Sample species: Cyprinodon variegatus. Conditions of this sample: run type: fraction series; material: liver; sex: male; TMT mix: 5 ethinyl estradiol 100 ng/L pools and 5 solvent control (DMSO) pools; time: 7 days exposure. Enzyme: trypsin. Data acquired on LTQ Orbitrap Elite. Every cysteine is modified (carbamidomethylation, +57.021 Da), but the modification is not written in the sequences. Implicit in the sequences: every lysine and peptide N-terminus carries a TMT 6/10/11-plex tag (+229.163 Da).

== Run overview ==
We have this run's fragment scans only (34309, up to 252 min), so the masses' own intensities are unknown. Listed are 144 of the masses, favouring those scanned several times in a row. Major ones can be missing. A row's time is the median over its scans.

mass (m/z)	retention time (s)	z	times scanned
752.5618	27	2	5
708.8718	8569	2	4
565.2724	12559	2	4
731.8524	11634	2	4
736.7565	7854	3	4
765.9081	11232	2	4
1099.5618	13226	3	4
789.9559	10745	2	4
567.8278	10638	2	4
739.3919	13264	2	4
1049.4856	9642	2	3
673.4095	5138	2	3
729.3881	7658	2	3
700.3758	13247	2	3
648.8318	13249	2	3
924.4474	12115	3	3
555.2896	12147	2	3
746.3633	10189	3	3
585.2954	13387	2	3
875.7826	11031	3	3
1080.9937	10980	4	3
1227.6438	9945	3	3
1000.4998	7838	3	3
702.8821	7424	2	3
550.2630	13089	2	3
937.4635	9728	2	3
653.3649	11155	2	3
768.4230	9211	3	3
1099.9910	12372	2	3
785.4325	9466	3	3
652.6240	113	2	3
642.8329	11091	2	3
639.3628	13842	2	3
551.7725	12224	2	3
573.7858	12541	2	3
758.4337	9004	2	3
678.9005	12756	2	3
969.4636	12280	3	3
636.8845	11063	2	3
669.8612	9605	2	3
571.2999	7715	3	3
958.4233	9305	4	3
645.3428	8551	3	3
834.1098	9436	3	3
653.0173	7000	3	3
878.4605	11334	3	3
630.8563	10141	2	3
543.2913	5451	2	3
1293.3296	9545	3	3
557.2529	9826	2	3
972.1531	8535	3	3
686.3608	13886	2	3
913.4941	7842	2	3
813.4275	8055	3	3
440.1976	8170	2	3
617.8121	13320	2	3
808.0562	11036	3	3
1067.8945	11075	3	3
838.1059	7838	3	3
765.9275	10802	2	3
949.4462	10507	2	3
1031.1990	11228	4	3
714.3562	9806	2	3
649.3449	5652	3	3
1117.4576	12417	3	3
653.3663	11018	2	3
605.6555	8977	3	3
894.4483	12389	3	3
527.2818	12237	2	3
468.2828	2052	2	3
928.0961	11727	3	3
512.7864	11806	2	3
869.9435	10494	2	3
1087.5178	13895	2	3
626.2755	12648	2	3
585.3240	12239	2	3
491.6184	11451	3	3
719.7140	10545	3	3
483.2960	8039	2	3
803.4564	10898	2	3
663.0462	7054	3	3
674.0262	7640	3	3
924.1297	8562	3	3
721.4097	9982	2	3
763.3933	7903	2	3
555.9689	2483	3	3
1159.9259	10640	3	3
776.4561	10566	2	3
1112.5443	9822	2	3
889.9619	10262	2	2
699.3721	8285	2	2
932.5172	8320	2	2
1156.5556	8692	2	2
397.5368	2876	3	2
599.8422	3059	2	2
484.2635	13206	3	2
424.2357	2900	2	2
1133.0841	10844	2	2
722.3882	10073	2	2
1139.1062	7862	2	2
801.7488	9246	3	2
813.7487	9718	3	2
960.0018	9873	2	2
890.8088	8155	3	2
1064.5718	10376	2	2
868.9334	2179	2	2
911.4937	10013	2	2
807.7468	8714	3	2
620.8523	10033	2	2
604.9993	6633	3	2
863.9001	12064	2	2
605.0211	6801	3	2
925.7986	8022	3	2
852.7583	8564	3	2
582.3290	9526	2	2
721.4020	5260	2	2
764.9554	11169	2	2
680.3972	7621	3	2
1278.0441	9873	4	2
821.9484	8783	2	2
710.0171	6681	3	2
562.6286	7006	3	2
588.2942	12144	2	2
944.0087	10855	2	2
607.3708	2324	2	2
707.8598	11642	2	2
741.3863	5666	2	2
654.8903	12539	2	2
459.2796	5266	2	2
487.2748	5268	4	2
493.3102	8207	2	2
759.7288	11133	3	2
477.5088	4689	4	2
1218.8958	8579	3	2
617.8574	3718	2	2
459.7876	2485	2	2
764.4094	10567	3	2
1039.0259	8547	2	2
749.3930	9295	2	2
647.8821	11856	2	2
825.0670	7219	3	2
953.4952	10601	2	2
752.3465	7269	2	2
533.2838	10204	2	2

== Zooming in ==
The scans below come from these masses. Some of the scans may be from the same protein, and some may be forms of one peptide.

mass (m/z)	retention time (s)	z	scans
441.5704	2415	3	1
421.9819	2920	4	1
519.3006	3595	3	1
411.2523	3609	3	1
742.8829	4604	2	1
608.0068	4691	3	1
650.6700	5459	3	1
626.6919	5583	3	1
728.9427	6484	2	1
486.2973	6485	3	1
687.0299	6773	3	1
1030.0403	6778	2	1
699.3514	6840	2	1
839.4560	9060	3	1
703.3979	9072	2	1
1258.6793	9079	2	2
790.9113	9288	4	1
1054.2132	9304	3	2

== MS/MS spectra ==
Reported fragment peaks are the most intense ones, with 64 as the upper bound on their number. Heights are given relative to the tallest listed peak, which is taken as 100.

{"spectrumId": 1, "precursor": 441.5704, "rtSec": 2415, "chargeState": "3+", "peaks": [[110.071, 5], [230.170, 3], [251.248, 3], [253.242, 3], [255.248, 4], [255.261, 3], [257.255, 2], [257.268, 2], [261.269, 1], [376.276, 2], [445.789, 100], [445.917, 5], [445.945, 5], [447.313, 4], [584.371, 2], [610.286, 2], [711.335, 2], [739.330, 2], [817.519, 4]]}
Assignments:
110.071 → imm H
230.170 → tag ion
376.276 → y1
447.313 → y2
584.371 → y3
610.286 → b3
711.335 → a4
739.330 → b4
Top candidate: YCGEHAK
Probability correct: 90%

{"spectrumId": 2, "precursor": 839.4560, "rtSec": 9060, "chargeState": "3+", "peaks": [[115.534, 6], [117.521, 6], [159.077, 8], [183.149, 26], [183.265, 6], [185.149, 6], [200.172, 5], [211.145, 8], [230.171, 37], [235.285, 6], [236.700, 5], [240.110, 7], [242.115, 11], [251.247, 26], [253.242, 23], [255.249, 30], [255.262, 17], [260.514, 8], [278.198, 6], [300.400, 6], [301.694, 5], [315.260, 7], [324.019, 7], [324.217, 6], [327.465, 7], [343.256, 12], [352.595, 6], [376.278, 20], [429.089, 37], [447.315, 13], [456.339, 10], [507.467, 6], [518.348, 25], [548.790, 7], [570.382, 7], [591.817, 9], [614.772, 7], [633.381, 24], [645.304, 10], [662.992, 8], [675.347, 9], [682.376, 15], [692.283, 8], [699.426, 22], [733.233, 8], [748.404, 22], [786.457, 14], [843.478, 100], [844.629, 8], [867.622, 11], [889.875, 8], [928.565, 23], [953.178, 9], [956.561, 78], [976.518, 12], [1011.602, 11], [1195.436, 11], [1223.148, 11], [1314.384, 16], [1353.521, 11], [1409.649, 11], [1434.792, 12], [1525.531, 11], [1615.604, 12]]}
Assignments:
230.171 → tag ion
315.260 → a1
343.256 → b1
376.278 → y1
447.315 → y2
456.339 → b2
518.348 → y3
570.382 → b3
633.381 → y4
699.426 → b4
748.404 → y5
786.457 → b5
843.478 → b6
928.565 → a7
956.561 → b7
976.518 → y7
Top candidate: ILNESGLPITSADDLDDAAK
Probability correct: 99%

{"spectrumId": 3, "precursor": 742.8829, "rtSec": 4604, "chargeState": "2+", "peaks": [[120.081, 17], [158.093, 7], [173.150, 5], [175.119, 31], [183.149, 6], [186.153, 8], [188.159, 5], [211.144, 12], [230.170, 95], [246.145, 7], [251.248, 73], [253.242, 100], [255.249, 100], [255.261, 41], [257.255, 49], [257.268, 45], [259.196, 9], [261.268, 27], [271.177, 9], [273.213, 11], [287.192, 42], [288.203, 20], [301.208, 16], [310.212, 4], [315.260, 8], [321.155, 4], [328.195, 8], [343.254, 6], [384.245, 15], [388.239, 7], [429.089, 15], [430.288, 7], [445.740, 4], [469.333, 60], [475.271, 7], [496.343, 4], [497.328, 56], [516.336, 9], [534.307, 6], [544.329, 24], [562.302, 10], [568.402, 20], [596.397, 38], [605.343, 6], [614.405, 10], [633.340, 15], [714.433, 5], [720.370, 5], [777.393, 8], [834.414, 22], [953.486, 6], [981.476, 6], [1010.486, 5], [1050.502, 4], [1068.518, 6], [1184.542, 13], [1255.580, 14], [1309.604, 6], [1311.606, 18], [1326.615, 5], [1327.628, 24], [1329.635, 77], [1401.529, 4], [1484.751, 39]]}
Assignments:
120.081 → imm F
158.093 → y1-NH3
175.119 → y1
230.170 → tag ion
271.177 → y2-NH3
273.213 → a1
288.203 → y2
301.208 → b1
388.239 → b2
475.271 → b3
534.307 → a4
562.302 → b4
605.343 → a5
633.340 → b5
720.370 → b6
777.393 → b7
834.414 → b8
953.486 → a9
981.476 → b9
1010.486 → y10
1050.502 → b10-H2O
1068.518 → b10
1184.542 → y12
1484.751 → prec
Top candidate: ASSSASGGFSELR
Probability correct: 99%

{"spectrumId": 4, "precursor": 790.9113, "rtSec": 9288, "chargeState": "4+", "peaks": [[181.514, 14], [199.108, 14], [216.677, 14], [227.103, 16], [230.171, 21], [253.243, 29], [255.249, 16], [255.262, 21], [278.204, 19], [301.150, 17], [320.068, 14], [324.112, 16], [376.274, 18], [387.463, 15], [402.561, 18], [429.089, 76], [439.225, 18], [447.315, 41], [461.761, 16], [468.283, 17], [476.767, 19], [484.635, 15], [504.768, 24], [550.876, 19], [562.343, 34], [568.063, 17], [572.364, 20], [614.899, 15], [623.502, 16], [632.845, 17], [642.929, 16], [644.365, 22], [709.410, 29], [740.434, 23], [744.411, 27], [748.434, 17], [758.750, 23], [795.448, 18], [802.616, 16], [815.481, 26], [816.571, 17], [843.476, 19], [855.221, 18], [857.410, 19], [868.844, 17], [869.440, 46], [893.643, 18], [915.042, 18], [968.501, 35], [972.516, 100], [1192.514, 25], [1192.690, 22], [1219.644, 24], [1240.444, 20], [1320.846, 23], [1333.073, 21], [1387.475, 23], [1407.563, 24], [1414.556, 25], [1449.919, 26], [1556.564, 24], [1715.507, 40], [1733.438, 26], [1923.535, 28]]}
Assignments:
230.171 → tag ion
301.150 → int ATQ
376.274 → y1
447.315 → y2
562.343 → y3
709.410 → y4
744.411 → b5
815.481 → a6
843.476 → b6
869.440 → y5
968.501 → y6
972.516 → b7
Top candidate: VDATQVEVNPLGETPEGQVVCFDAK
Probability correct: 90%

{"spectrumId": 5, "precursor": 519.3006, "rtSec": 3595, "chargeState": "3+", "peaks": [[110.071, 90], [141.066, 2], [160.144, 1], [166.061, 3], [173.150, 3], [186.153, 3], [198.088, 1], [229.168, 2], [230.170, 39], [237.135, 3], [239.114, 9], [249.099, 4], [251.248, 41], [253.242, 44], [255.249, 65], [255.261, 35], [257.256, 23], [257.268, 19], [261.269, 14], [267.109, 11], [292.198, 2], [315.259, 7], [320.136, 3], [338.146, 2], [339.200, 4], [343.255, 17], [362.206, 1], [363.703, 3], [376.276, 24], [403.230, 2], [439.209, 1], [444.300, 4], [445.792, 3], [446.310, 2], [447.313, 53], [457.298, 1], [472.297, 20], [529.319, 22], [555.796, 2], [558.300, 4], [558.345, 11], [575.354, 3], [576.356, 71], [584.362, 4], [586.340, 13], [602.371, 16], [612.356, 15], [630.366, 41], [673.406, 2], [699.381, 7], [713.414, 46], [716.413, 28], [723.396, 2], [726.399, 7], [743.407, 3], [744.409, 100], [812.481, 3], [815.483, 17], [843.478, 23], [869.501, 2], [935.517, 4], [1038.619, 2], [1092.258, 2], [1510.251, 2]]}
Assignments:
110.071 → imm H
230.170 → tag ion
237.135 → int VH
239.114 → int HE-CO
249.099 → int HE-H2O
267.109 → int HE
315.259 → a1
320.136 → int HEA-H2O
338.146 → int HEA
343.255 → b1
362.206 → y8^3+
376.276 → y1
444.300 → a2
447.313 → y2
472.297 → b2
529.319 → b3
558.345 → y3-H2O
576.356 → y3
602.371 → a4
612.356 → b4-H2O
630.366 → b4
713.414 → y4
716.413 → a5
726.399 → b5-H2O
744.409 → b5
812.481 → y5
815.483 → a6
843.478 → b6
Top candidate: LEGTNVHEAK
Probability correct: 99%

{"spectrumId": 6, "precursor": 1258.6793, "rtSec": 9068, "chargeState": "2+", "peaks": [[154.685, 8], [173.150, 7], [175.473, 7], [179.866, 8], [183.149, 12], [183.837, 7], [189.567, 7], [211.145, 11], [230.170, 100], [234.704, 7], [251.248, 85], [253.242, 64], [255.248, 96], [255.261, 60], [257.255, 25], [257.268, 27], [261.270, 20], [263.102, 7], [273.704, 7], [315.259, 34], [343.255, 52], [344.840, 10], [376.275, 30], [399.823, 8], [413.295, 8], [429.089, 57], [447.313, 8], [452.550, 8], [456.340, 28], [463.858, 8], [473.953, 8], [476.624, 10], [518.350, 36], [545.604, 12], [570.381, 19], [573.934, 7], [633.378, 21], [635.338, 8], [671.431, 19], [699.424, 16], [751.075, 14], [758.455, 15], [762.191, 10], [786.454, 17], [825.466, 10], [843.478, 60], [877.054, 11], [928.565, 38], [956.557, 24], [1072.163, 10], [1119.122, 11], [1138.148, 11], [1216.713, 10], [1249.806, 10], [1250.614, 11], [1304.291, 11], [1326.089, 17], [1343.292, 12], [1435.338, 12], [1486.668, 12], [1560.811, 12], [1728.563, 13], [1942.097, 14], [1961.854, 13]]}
Same neutral mass as scan 2, at another charge and at about the same time. The peaks in common include scan 2's b4, b5, b6, b7, y1, y2, y3 and y4.
Assignments:
230.170 → tag ion
315.259 → a1
343.255 → b1
376.275 → y1
447.313 → y2
456.340 → b2
518.350 → y3
570.381 → b3
633.378 → y4
671.431 → a4
699.424 → b4
786.454 → b5
825.466 → b6-H2O
843.478 → b6
928.565 → a7
956.557 → b7
Top candidate: ILNESGLPITSADDLDDAAK
Probability correct: 99%

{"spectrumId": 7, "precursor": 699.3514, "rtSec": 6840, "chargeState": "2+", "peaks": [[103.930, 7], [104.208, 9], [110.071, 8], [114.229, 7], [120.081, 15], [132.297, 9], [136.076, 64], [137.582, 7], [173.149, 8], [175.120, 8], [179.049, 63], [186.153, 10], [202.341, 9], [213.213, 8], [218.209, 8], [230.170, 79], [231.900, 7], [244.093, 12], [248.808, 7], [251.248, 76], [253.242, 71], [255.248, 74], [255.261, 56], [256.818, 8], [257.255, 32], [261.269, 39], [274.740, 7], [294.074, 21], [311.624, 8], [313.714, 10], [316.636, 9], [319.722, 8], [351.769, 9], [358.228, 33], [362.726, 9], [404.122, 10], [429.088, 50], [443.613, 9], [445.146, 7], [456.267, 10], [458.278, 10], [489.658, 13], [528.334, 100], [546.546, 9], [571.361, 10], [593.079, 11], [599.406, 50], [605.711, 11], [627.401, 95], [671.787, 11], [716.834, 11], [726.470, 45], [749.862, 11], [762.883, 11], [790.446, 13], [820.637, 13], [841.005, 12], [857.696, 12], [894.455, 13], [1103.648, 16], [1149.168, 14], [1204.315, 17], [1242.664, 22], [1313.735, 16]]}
Assignments:
136.076 → imm Y
179.049 → y1
230.170 → tag ion
294.074 → y2
358.228 → b1
404.122 → y3-H2O
528.334 → b3
599.406 → a4
627.401 → b4
726.470 → b5
Top candidate: QLGVVYSQDC
Probability correct: 99%

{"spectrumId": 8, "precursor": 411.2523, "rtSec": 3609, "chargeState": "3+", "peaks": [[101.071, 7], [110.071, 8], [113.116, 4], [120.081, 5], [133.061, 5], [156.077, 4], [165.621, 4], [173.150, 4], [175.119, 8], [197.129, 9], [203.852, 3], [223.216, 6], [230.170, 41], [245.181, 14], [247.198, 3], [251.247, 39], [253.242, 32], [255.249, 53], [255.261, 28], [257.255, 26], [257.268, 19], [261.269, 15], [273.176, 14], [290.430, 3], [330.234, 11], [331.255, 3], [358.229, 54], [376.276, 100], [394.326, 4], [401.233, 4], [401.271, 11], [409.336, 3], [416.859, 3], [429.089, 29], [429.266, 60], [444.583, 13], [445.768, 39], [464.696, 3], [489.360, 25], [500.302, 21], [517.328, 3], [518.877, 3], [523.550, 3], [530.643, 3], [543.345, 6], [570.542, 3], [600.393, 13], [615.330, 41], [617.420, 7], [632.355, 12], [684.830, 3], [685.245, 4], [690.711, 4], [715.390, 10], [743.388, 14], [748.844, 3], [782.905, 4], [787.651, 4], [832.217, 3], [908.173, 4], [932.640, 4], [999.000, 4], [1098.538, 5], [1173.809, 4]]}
Assignments:
101.071 → imm Q
230.170 → tag ion
245.181 → y2^2+
330.234 → a1
358.229 → b1
376.276 → y1
401.271 → a2
429.266 → b2
489.360 → y2
500.302 → b3
600.393 → y3-NH3
615.330 → b4
617.420 → y3
715.390 → a5
743.388 → b5
Top candidate: QAADQIK
Probability correct: 99%

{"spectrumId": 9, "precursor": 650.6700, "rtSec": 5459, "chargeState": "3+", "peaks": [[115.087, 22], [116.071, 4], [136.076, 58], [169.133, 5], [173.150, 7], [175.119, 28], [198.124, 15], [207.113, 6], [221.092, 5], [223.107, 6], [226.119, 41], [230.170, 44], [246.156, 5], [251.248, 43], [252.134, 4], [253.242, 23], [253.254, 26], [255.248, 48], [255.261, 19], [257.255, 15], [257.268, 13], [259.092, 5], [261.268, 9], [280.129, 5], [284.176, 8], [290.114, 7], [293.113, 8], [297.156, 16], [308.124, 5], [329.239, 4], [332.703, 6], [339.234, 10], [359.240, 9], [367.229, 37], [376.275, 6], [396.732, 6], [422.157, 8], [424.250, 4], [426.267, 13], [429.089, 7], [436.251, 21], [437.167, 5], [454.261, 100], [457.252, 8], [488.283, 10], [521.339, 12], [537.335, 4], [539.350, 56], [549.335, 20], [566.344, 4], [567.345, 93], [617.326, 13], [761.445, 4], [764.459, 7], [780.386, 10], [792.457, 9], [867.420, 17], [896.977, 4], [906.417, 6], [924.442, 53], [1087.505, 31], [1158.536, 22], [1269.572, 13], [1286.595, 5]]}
Assignments:
136.076 → imm Y
175.119 → y1
198.124 → int PQ-CO
221.092 → int YG
226.119 → int PQ
230.170 → tag ion
246.156 → y2
259.092 → int EE
284.176 → b3^2+
290.114 → int YGS-H2O
293.113 → int YE
297.156 → int PQA
308.124 → int YGS
332.703 → b4^2+
339.234 → a1
359.240 → y3
367.229 → b1
396.732 → b5^2+
422.157 → int YEE
426.267 → a2
436.251 → b2-H2O
437.167 → int GSYE
454.261 → b2
488.283 → y4
539.350 → a3
549.335 → b3-H2O
567.345 → b3
617.326 → y5
764.459 → a5
780.386 → y6
792.457 → b5
867.420 → y7
924.442 → y8
1087.505 → y9
1158.536 → y10
1269.572 → y11-NH3
1286.595 → y11
Top candidate: HSIPQAYGSYEELAR
Probability correct: 99%

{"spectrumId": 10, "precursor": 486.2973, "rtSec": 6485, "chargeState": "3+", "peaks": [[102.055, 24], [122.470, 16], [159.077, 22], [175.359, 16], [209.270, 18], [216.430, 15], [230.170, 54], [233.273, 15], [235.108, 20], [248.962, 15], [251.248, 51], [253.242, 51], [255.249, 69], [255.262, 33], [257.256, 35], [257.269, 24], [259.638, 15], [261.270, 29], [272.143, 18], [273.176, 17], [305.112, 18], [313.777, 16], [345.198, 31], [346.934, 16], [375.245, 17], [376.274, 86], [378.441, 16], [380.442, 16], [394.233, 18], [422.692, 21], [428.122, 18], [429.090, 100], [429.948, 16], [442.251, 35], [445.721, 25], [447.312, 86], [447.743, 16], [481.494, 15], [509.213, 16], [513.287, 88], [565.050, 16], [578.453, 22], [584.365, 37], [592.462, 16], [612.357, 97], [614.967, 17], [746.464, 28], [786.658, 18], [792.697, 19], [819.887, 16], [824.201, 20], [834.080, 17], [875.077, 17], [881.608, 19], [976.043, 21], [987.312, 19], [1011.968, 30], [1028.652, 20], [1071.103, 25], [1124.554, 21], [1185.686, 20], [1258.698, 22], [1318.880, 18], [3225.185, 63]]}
Assignments:
102.055 → imm E
230.170 → tag ion
345.198 → b1
376.274 → y1
442.251 → b2
447.312 → y2
513.287 → b3
584.365 → a4
612.357 → b4
746.464 → y5
Top candidate: DPAVVGELAK
Probability correct: 99%

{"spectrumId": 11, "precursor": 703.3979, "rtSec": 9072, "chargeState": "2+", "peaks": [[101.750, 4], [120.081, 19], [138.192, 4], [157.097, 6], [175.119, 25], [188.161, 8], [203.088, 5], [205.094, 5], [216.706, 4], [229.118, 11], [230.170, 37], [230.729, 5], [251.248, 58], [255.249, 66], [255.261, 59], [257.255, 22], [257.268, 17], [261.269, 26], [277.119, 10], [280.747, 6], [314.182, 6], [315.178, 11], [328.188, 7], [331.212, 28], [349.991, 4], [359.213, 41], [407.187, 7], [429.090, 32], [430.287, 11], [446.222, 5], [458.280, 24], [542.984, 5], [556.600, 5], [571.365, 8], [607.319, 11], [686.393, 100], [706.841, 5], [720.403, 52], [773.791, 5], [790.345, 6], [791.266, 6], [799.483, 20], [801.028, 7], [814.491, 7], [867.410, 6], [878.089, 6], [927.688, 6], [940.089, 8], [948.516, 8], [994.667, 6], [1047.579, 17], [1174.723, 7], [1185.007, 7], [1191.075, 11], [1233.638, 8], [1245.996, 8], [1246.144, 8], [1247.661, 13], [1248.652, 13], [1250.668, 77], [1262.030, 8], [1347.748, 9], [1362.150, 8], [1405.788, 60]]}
Assignments:
120.081 → imm F
175.119 → y1
230.170 → tag ion
314.182 → y3-NH3
328.188 → int VID
331.212 → y3
359.213 → b1
430.287 → a2
458.280 → b2
571.365 → b3
607.319 → y5
686.393 → b4
720.403 → y6
799.483 → b5
948.516 → y8
1047.579 → y9
1405.788 → prec
Top candidate: EVIDIFEGVR
Probability correct: 99%

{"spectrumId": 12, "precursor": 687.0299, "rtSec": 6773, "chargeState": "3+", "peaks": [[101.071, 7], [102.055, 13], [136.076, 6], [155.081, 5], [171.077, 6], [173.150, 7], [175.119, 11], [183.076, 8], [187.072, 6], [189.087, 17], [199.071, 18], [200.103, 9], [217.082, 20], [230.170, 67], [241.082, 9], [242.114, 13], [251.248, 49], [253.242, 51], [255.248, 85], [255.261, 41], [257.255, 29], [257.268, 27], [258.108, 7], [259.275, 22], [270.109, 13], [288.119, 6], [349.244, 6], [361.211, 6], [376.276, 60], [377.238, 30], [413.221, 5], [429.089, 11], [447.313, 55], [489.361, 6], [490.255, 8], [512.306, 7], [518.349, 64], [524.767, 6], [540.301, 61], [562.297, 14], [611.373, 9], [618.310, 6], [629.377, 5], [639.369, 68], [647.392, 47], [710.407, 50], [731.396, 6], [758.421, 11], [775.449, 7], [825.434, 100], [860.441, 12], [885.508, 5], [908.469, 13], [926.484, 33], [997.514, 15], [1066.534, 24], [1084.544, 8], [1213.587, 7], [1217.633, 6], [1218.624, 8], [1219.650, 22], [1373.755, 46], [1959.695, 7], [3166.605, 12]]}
Assignments:
101.071 → imm Q
102.055 → imm E
136.076 → imm Y
187.072 → int AD
189.087 → int DT-CO
199.071 → int DT-H2O
200.103 → int AQ
217.082 → int DT
230.170 → tag ion
258.108 → int QE
270.109 → int ADT-H2O
288.119 → int ADT
349.244 → a1
376.276 → y1
377.238 → b1
447.313 → y2
512.306 → a2
518.349 → y3
540.301 → b2
611.373 → a3
629.377 → y4-H2O
639.369 → b3
647.392 → y4
710.407 → b4
758.421 → y5-NH3
775.449 → y5
825.434 → b5
908.469 → b6-H2O
926.484 → b6
997.514 → b7
1066.534 → b8-H2O
1084.544 → b8
1213.587 → b9
Top candidate: FYVADTASEAQEAAK
Probability correct: 99%

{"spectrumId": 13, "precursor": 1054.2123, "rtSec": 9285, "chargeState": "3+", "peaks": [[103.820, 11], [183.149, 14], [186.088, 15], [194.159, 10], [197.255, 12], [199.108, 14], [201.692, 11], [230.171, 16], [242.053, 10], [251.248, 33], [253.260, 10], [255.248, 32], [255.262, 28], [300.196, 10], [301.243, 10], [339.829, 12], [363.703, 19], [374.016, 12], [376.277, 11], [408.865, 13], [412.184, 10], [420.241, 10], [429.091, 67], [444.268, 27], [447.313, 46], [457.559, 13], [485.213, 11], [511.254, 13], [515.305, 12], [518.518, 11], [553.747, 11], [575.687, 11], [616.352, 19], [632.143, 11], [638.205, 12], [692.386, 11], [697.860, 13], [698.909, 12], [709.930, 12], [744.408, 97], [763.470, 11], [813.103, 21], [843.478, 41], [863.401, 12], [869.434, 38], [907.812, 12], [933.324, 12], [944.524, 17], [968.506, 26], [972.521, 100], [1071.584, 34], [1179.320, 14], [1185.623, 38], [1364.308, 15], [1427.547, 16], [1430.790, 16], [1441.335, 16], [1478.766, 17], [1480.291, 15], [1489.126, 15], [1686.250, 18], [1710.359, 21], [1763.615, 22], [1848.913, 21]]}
The same neutral mass as scan 4, in a different charge state and at about the same time. The peaks in common include that scan's b5, b6, b7, y1, y2, y5 and y6.
Assignments:
186.088 → int GQ
199.108 → int TP
230.171 → tag ion
301.243 → a1
376.277 → y1
412.184 → int PEGQ
444.268 → b2
447.313 → y2
511.254 → int PEGQV
515.305 → b3
616.352 → b4
692.386 → y4-NH3
744.408 → b5
843.478 → b6
869.434 → y5
944.524 → a7
968.506 → y6
972.521 → b7
1071.584 → b8
1185.623 → b9
1478.766 → y11
Top candidate: VDATQVEVNPLGETPEGQVVCFDAK
Probability correct: 99%

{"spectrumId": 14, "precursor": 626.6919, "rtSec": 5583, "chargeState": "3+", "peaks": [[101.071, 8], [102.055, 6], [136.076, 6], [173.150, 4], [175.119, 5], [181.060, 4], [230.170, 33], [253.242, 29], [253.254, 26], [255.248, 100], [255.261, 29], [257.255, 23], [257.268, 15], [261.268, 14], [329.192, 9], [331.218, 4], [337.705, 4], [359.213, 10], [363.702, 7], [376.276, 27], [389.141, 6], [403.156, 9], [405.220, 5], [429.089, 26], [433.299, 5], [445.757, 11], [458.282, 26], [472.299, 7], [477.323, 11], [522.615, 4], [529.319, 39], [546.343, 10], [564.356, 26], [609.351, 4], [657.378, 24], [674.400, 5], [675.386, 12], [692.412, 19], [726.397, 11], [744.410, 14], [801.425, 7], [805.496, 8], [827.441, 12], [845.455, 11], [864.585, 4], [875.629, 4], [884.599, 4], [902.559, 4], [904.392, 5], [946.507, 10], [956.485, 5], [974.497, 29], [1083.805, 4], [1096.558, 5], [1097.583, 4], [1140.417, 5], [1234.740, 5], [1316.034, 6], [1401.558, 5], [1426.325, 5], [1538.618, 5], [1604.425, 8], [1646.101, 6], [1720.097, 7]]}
Assignments:
101.071 → imm Q
102.055 → imm E
230.170 → tag ion
331.218 → a1
337.705 → y4-H2O^2+
359.213 → b1
376.276 → y1
458.282 → b2
477.323 → y2
529.319 → b3
546.343 → y3-H2O
564.356 → y3
657.378 → b4
674.400 → y4-H2O
692.412 → y4
726.397 → b5-H2O
744.410 → b5
805.496 → y5
827.441 → b6-H2O
845.455 → b6
946.507 → a7
956.485 → b7-H2O
974.497 → b7
Top candidate: EVAQSTEVLQSTK
Probability correct: 99%

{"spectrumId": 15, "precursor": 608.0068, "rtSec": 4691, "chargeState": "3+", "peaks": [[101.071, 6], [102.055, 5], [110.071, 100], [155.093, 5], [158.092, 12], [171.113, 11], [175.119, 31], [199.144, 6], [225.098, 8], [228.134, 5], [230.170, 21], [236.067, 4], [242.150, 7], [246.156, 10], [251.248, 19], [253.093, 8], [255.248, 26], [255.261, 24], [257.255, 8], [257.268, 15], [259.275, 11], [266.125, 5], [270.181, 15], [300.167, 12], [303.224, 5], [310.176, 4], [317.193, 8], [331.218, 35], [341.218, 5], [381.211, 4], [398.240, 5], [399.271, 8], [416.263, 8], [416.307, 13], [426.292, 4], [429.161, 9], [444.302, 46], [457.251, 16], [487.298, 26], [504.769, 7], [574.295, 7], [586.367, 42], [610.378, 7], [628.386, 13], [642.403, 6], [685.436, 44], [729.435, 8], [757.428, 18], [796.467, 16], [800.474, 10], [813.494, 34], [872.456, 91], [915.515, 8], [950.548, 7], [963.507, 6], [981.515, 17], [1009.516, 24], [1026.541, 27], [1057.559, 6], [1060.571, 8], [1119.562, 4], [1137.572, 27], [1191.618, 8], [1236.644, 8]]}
Assignments:
101.071 → imm Q
102.055 → imm E
110.071 → imm H
158.092 → y1-NH3
171.113 → int VA
175.119 → y1
199.144 → int VV
225.098 → int DH-CO
228.134 → int QV
230.170 → tag ion
242.150 → int AVA
246.156 → y2
253.093 → int DH
266.125 → int HQ
270.181 → int VVA
300.167 → y3-NH3
303.224 → a1
317.193 → y3
331.218 → b1
341.218 → int VAVA
398.240 → int QVVA
416.263 → y4
416.307 → a2
426.292 → b2-H2O
429.161 → int PSED
444.302 → b2
487.298 → y5
586.367 → y6
610.378 → b4-H2O
628.386 → b4
685.436 → y7
729.435 → a5
757.428 → b5
796.467 → y8-NH3
813.494 → y8
872.456 → b6
950.548 → y9
981.515 → a7
1009.516 → b7
1119.562 → b8-H2O
1137.572 → b8
1236.644 → b9
Top candidate: TLPSEDHQVVAVAAR
Probability correct: 99%

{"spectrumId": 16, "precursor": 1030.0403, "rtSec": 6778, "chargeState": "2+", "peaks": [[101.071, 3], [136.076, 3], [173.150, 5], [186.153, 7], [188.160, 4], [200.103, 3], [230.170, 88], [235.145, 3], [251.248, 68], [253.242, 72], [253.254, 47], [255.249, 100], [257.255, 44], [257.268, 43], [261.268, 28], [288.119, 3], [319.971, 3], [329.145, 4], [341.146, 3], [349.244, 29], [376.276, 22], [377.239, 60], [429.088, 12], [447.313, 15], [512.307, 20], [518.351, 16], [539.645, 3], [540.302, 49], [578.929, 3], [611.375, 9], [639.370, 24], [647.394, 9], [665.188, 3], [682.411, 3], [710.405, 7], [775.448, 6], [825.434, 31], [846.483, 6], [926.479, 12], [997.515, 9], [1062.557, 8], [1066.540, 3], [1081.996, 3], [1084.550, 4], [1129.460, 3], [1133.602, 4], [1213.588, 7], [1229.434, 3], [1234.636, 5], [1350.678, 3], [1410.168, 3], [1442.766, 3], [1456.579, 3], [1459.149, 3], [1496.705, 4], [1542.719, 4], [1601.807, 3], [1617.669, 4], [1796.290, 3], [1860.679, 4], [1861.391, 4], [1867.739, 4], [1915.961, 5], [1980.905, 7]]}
The same neutral mass as scan 12, in a different charge state and at about the same time. Shared peaks include that scan's b7, b8, b9, y1, y2, y3, y4 and y5.
Assignments:
101.071 → imm Q
136.076 → imm Y
230.170 → tag ion
288.119 → int ADT
329.145 → int EAQ
349.244 → a1
376.276 → y1
377.239 → b1
447.313 → y2
512.307 → a2
518.351 → y3
540.302 → b2
611.375 → a3
639.370 → b3
647.394 → y4
682.411 → a4
710.405 → b4
775.448 → y5
825.434 → b5
846.483 → y6
926.479 → b6
997.515 → b7
1062.557 → y8
1066.540 → b8-H2O
1084.550 → b8
1133.602 → y9
1213.588 → b9
1234.636 → y10
Top candidate: FYVADTASEAQEAAK
Probability correct: 99%

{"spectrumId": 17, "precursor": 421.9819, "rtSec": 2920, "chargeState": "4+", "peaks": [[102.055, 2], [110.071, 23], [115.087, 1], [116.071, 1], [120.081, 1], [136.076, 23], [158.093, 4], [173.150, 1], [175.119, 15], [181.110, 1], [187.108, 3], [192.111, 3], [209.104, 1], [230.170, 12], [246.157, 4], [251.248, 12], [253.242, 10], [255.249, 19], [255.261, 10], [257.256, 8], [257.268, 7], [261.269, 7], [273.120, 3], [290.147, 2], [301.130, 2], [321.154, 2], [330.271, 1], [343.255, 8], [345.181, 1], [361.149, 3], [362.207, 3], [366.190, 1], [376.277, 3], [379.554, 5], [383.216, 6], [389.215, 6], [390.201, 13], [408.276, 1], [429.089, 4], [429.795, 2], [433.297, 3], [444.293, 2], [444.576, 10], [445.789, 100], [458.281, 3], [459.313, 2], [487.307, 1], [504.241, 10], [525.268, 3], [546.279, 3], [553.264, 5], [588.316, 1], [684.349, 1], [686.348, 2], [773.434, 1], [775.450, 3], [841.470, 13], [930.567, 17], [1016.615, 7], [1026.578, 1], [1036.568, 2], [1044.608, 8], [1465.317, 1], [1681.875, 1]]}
Assignments:
110.071 → imm H
158.093 → y1-NH3
175.119 → y1
230.170 → tag ion
273.120 → y2-NH3
290.147 → y2
321.154 → y5^2+
343.255 → b1
389.215 → y3
408.276 → b3^2+
458.281 → b2
504.241 → y4
588.316 → int DKD
930.567 → b4
1016.615 → a5
1044.608 → b5
Top candidate: IDKDNHDVDR
Probability correct: 99%

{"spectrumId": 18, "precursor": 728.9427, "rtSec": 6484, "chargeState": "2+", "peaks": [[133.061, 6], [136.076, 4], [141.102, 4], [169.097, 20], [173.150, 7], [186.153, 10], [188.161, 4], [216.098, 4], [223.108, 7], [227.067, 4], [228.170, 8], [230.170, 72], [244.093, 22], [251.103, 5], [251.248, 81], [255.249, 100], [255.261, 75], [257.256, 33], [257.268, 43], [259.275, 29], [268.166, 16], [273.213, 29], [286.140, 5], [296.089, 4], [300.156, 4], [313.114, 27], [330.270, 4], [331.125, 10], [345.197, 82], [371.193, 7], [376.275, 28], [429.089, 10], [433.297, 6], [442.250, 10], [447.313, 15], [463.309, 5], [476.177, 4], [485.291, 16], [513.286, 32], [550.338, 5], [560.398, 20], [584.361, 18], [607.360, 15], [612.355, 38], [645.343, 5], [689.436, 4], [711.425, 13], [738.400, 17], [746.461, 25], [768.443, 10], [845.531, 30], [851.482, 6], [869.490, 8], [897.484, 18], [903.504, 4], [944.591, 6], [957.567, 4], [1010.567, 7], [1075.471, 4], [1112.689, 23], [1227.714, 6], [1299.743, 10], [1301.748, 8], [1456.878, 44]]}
The same neutral mass as scan 10, in a different charge state and at about the same time. The peaks in common include scan 10's b1, b2, b3, b4, y1, y2 and y5.
Assignments:
230.170 → tag ion
268.166 → int PAV
286.140 → int VGE
300.156 → int GEL
345.197 → b1
371.193 → int GELA
376.275 → y1
442.250 → b2
447.313 → y2
485.291 → a3
513.286 → b3
560.398 → y3
584.361 → a4
612.355 → b4
689.436 → y4
711.425 → b5
746.461 → y5
768.443 → b6
845.531 → y6
869.490 → a7
897.484 → b7
944.591 → y7
1010.567 → b8
1112.689 → y9
1456.878 → prec
Top candidate: DPAVVGELAK
Probability correct: 99%

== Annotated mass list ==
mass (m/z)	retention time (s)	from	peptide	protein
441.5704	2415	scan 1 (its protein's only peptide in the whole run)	YCGEHAK	Guanine nucleotide-binding protein subunit gamma (A0A3Q2E362) (rests on one peptide)
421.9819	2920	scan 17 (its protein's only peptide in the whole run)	IDKDNHDVDR	small monomeric GTPase (A0A3Q2D3F4) (rests on one peptide)
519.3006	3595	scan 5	LEGTNVHEAK	SUCLG2
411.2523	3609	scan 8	QAADQIK	SUCLG2
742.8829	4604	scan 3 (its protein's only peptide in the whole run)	ASSSASGGFSELR	Endophilin-B1 (A0A3Q2CW76) (rests on one peptide)
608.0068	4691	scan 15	TLPSEDHQVVAVAAR	Trans-1,2-dihydrobenzene-1,2-diol dehydrogenase (A0A3Q2DB55)
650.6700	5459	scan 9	HSIPQAYGSYEELAR	Trans-1,2-dihydrobenzene-1,2-diol dehydrogenase (A0A3Q2DB55)
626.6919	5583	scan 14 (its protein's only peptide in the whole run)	EVAQSTEVLQSTK	IF rod domain-containing protein (A0A3Q2DP88) (rests on one peptide)
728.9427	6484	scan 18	DPAVVGELAK	SUCLG2
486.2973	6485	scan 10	DPAVVGELAK	SUCLG2
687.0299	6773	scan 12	FYVADTASEAQEAAK	SUCLG2
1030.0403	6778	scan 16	FYVADTASEAQEAAK	SUCLG2
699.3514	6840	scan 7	QLGVVYSQDC	Trans-1,2-dihydrobenzene-1,2-diol dehydrogenase (A0A3Q2DB55)
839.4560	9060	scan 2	ILNESGLPITSADDLDDAAK	SUCLG2
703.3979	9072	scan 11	EVIDIFEGVR	SUCLG2
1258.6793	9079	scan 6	ILNESGLPITSADDLDDAAK	SUCLG2
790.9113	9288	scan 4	VDATQVEVNPLGETPEGQVVCFDAK	SUCLG2
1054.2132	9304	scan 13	VDATQVEVNPLGETPEGQVVCFDAK	SUCLG2

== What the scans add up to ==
- Scans 2, 4, 5, 6, 8, 10, 11, 12, 13, 16 and 18: 7 peptides of Succinate--CoA ligase [GDP-forming] subunit beta, mitochondrial (SUCLG2, A0A3Q2C7K3). These scans cover residues 59-73, 109-118, 191-200, 220-226, 235-259, 393-402 and 404-423 of its 431 residues.
- Scans 7, 9 and 15: 3 peptides of Trans-1,2-dihydrobenzene-1,2-diol dehydrogenase (A0A3Q2DB55). These scans cover residues 23-37, 49-63 and 324-333 of its 333 residues.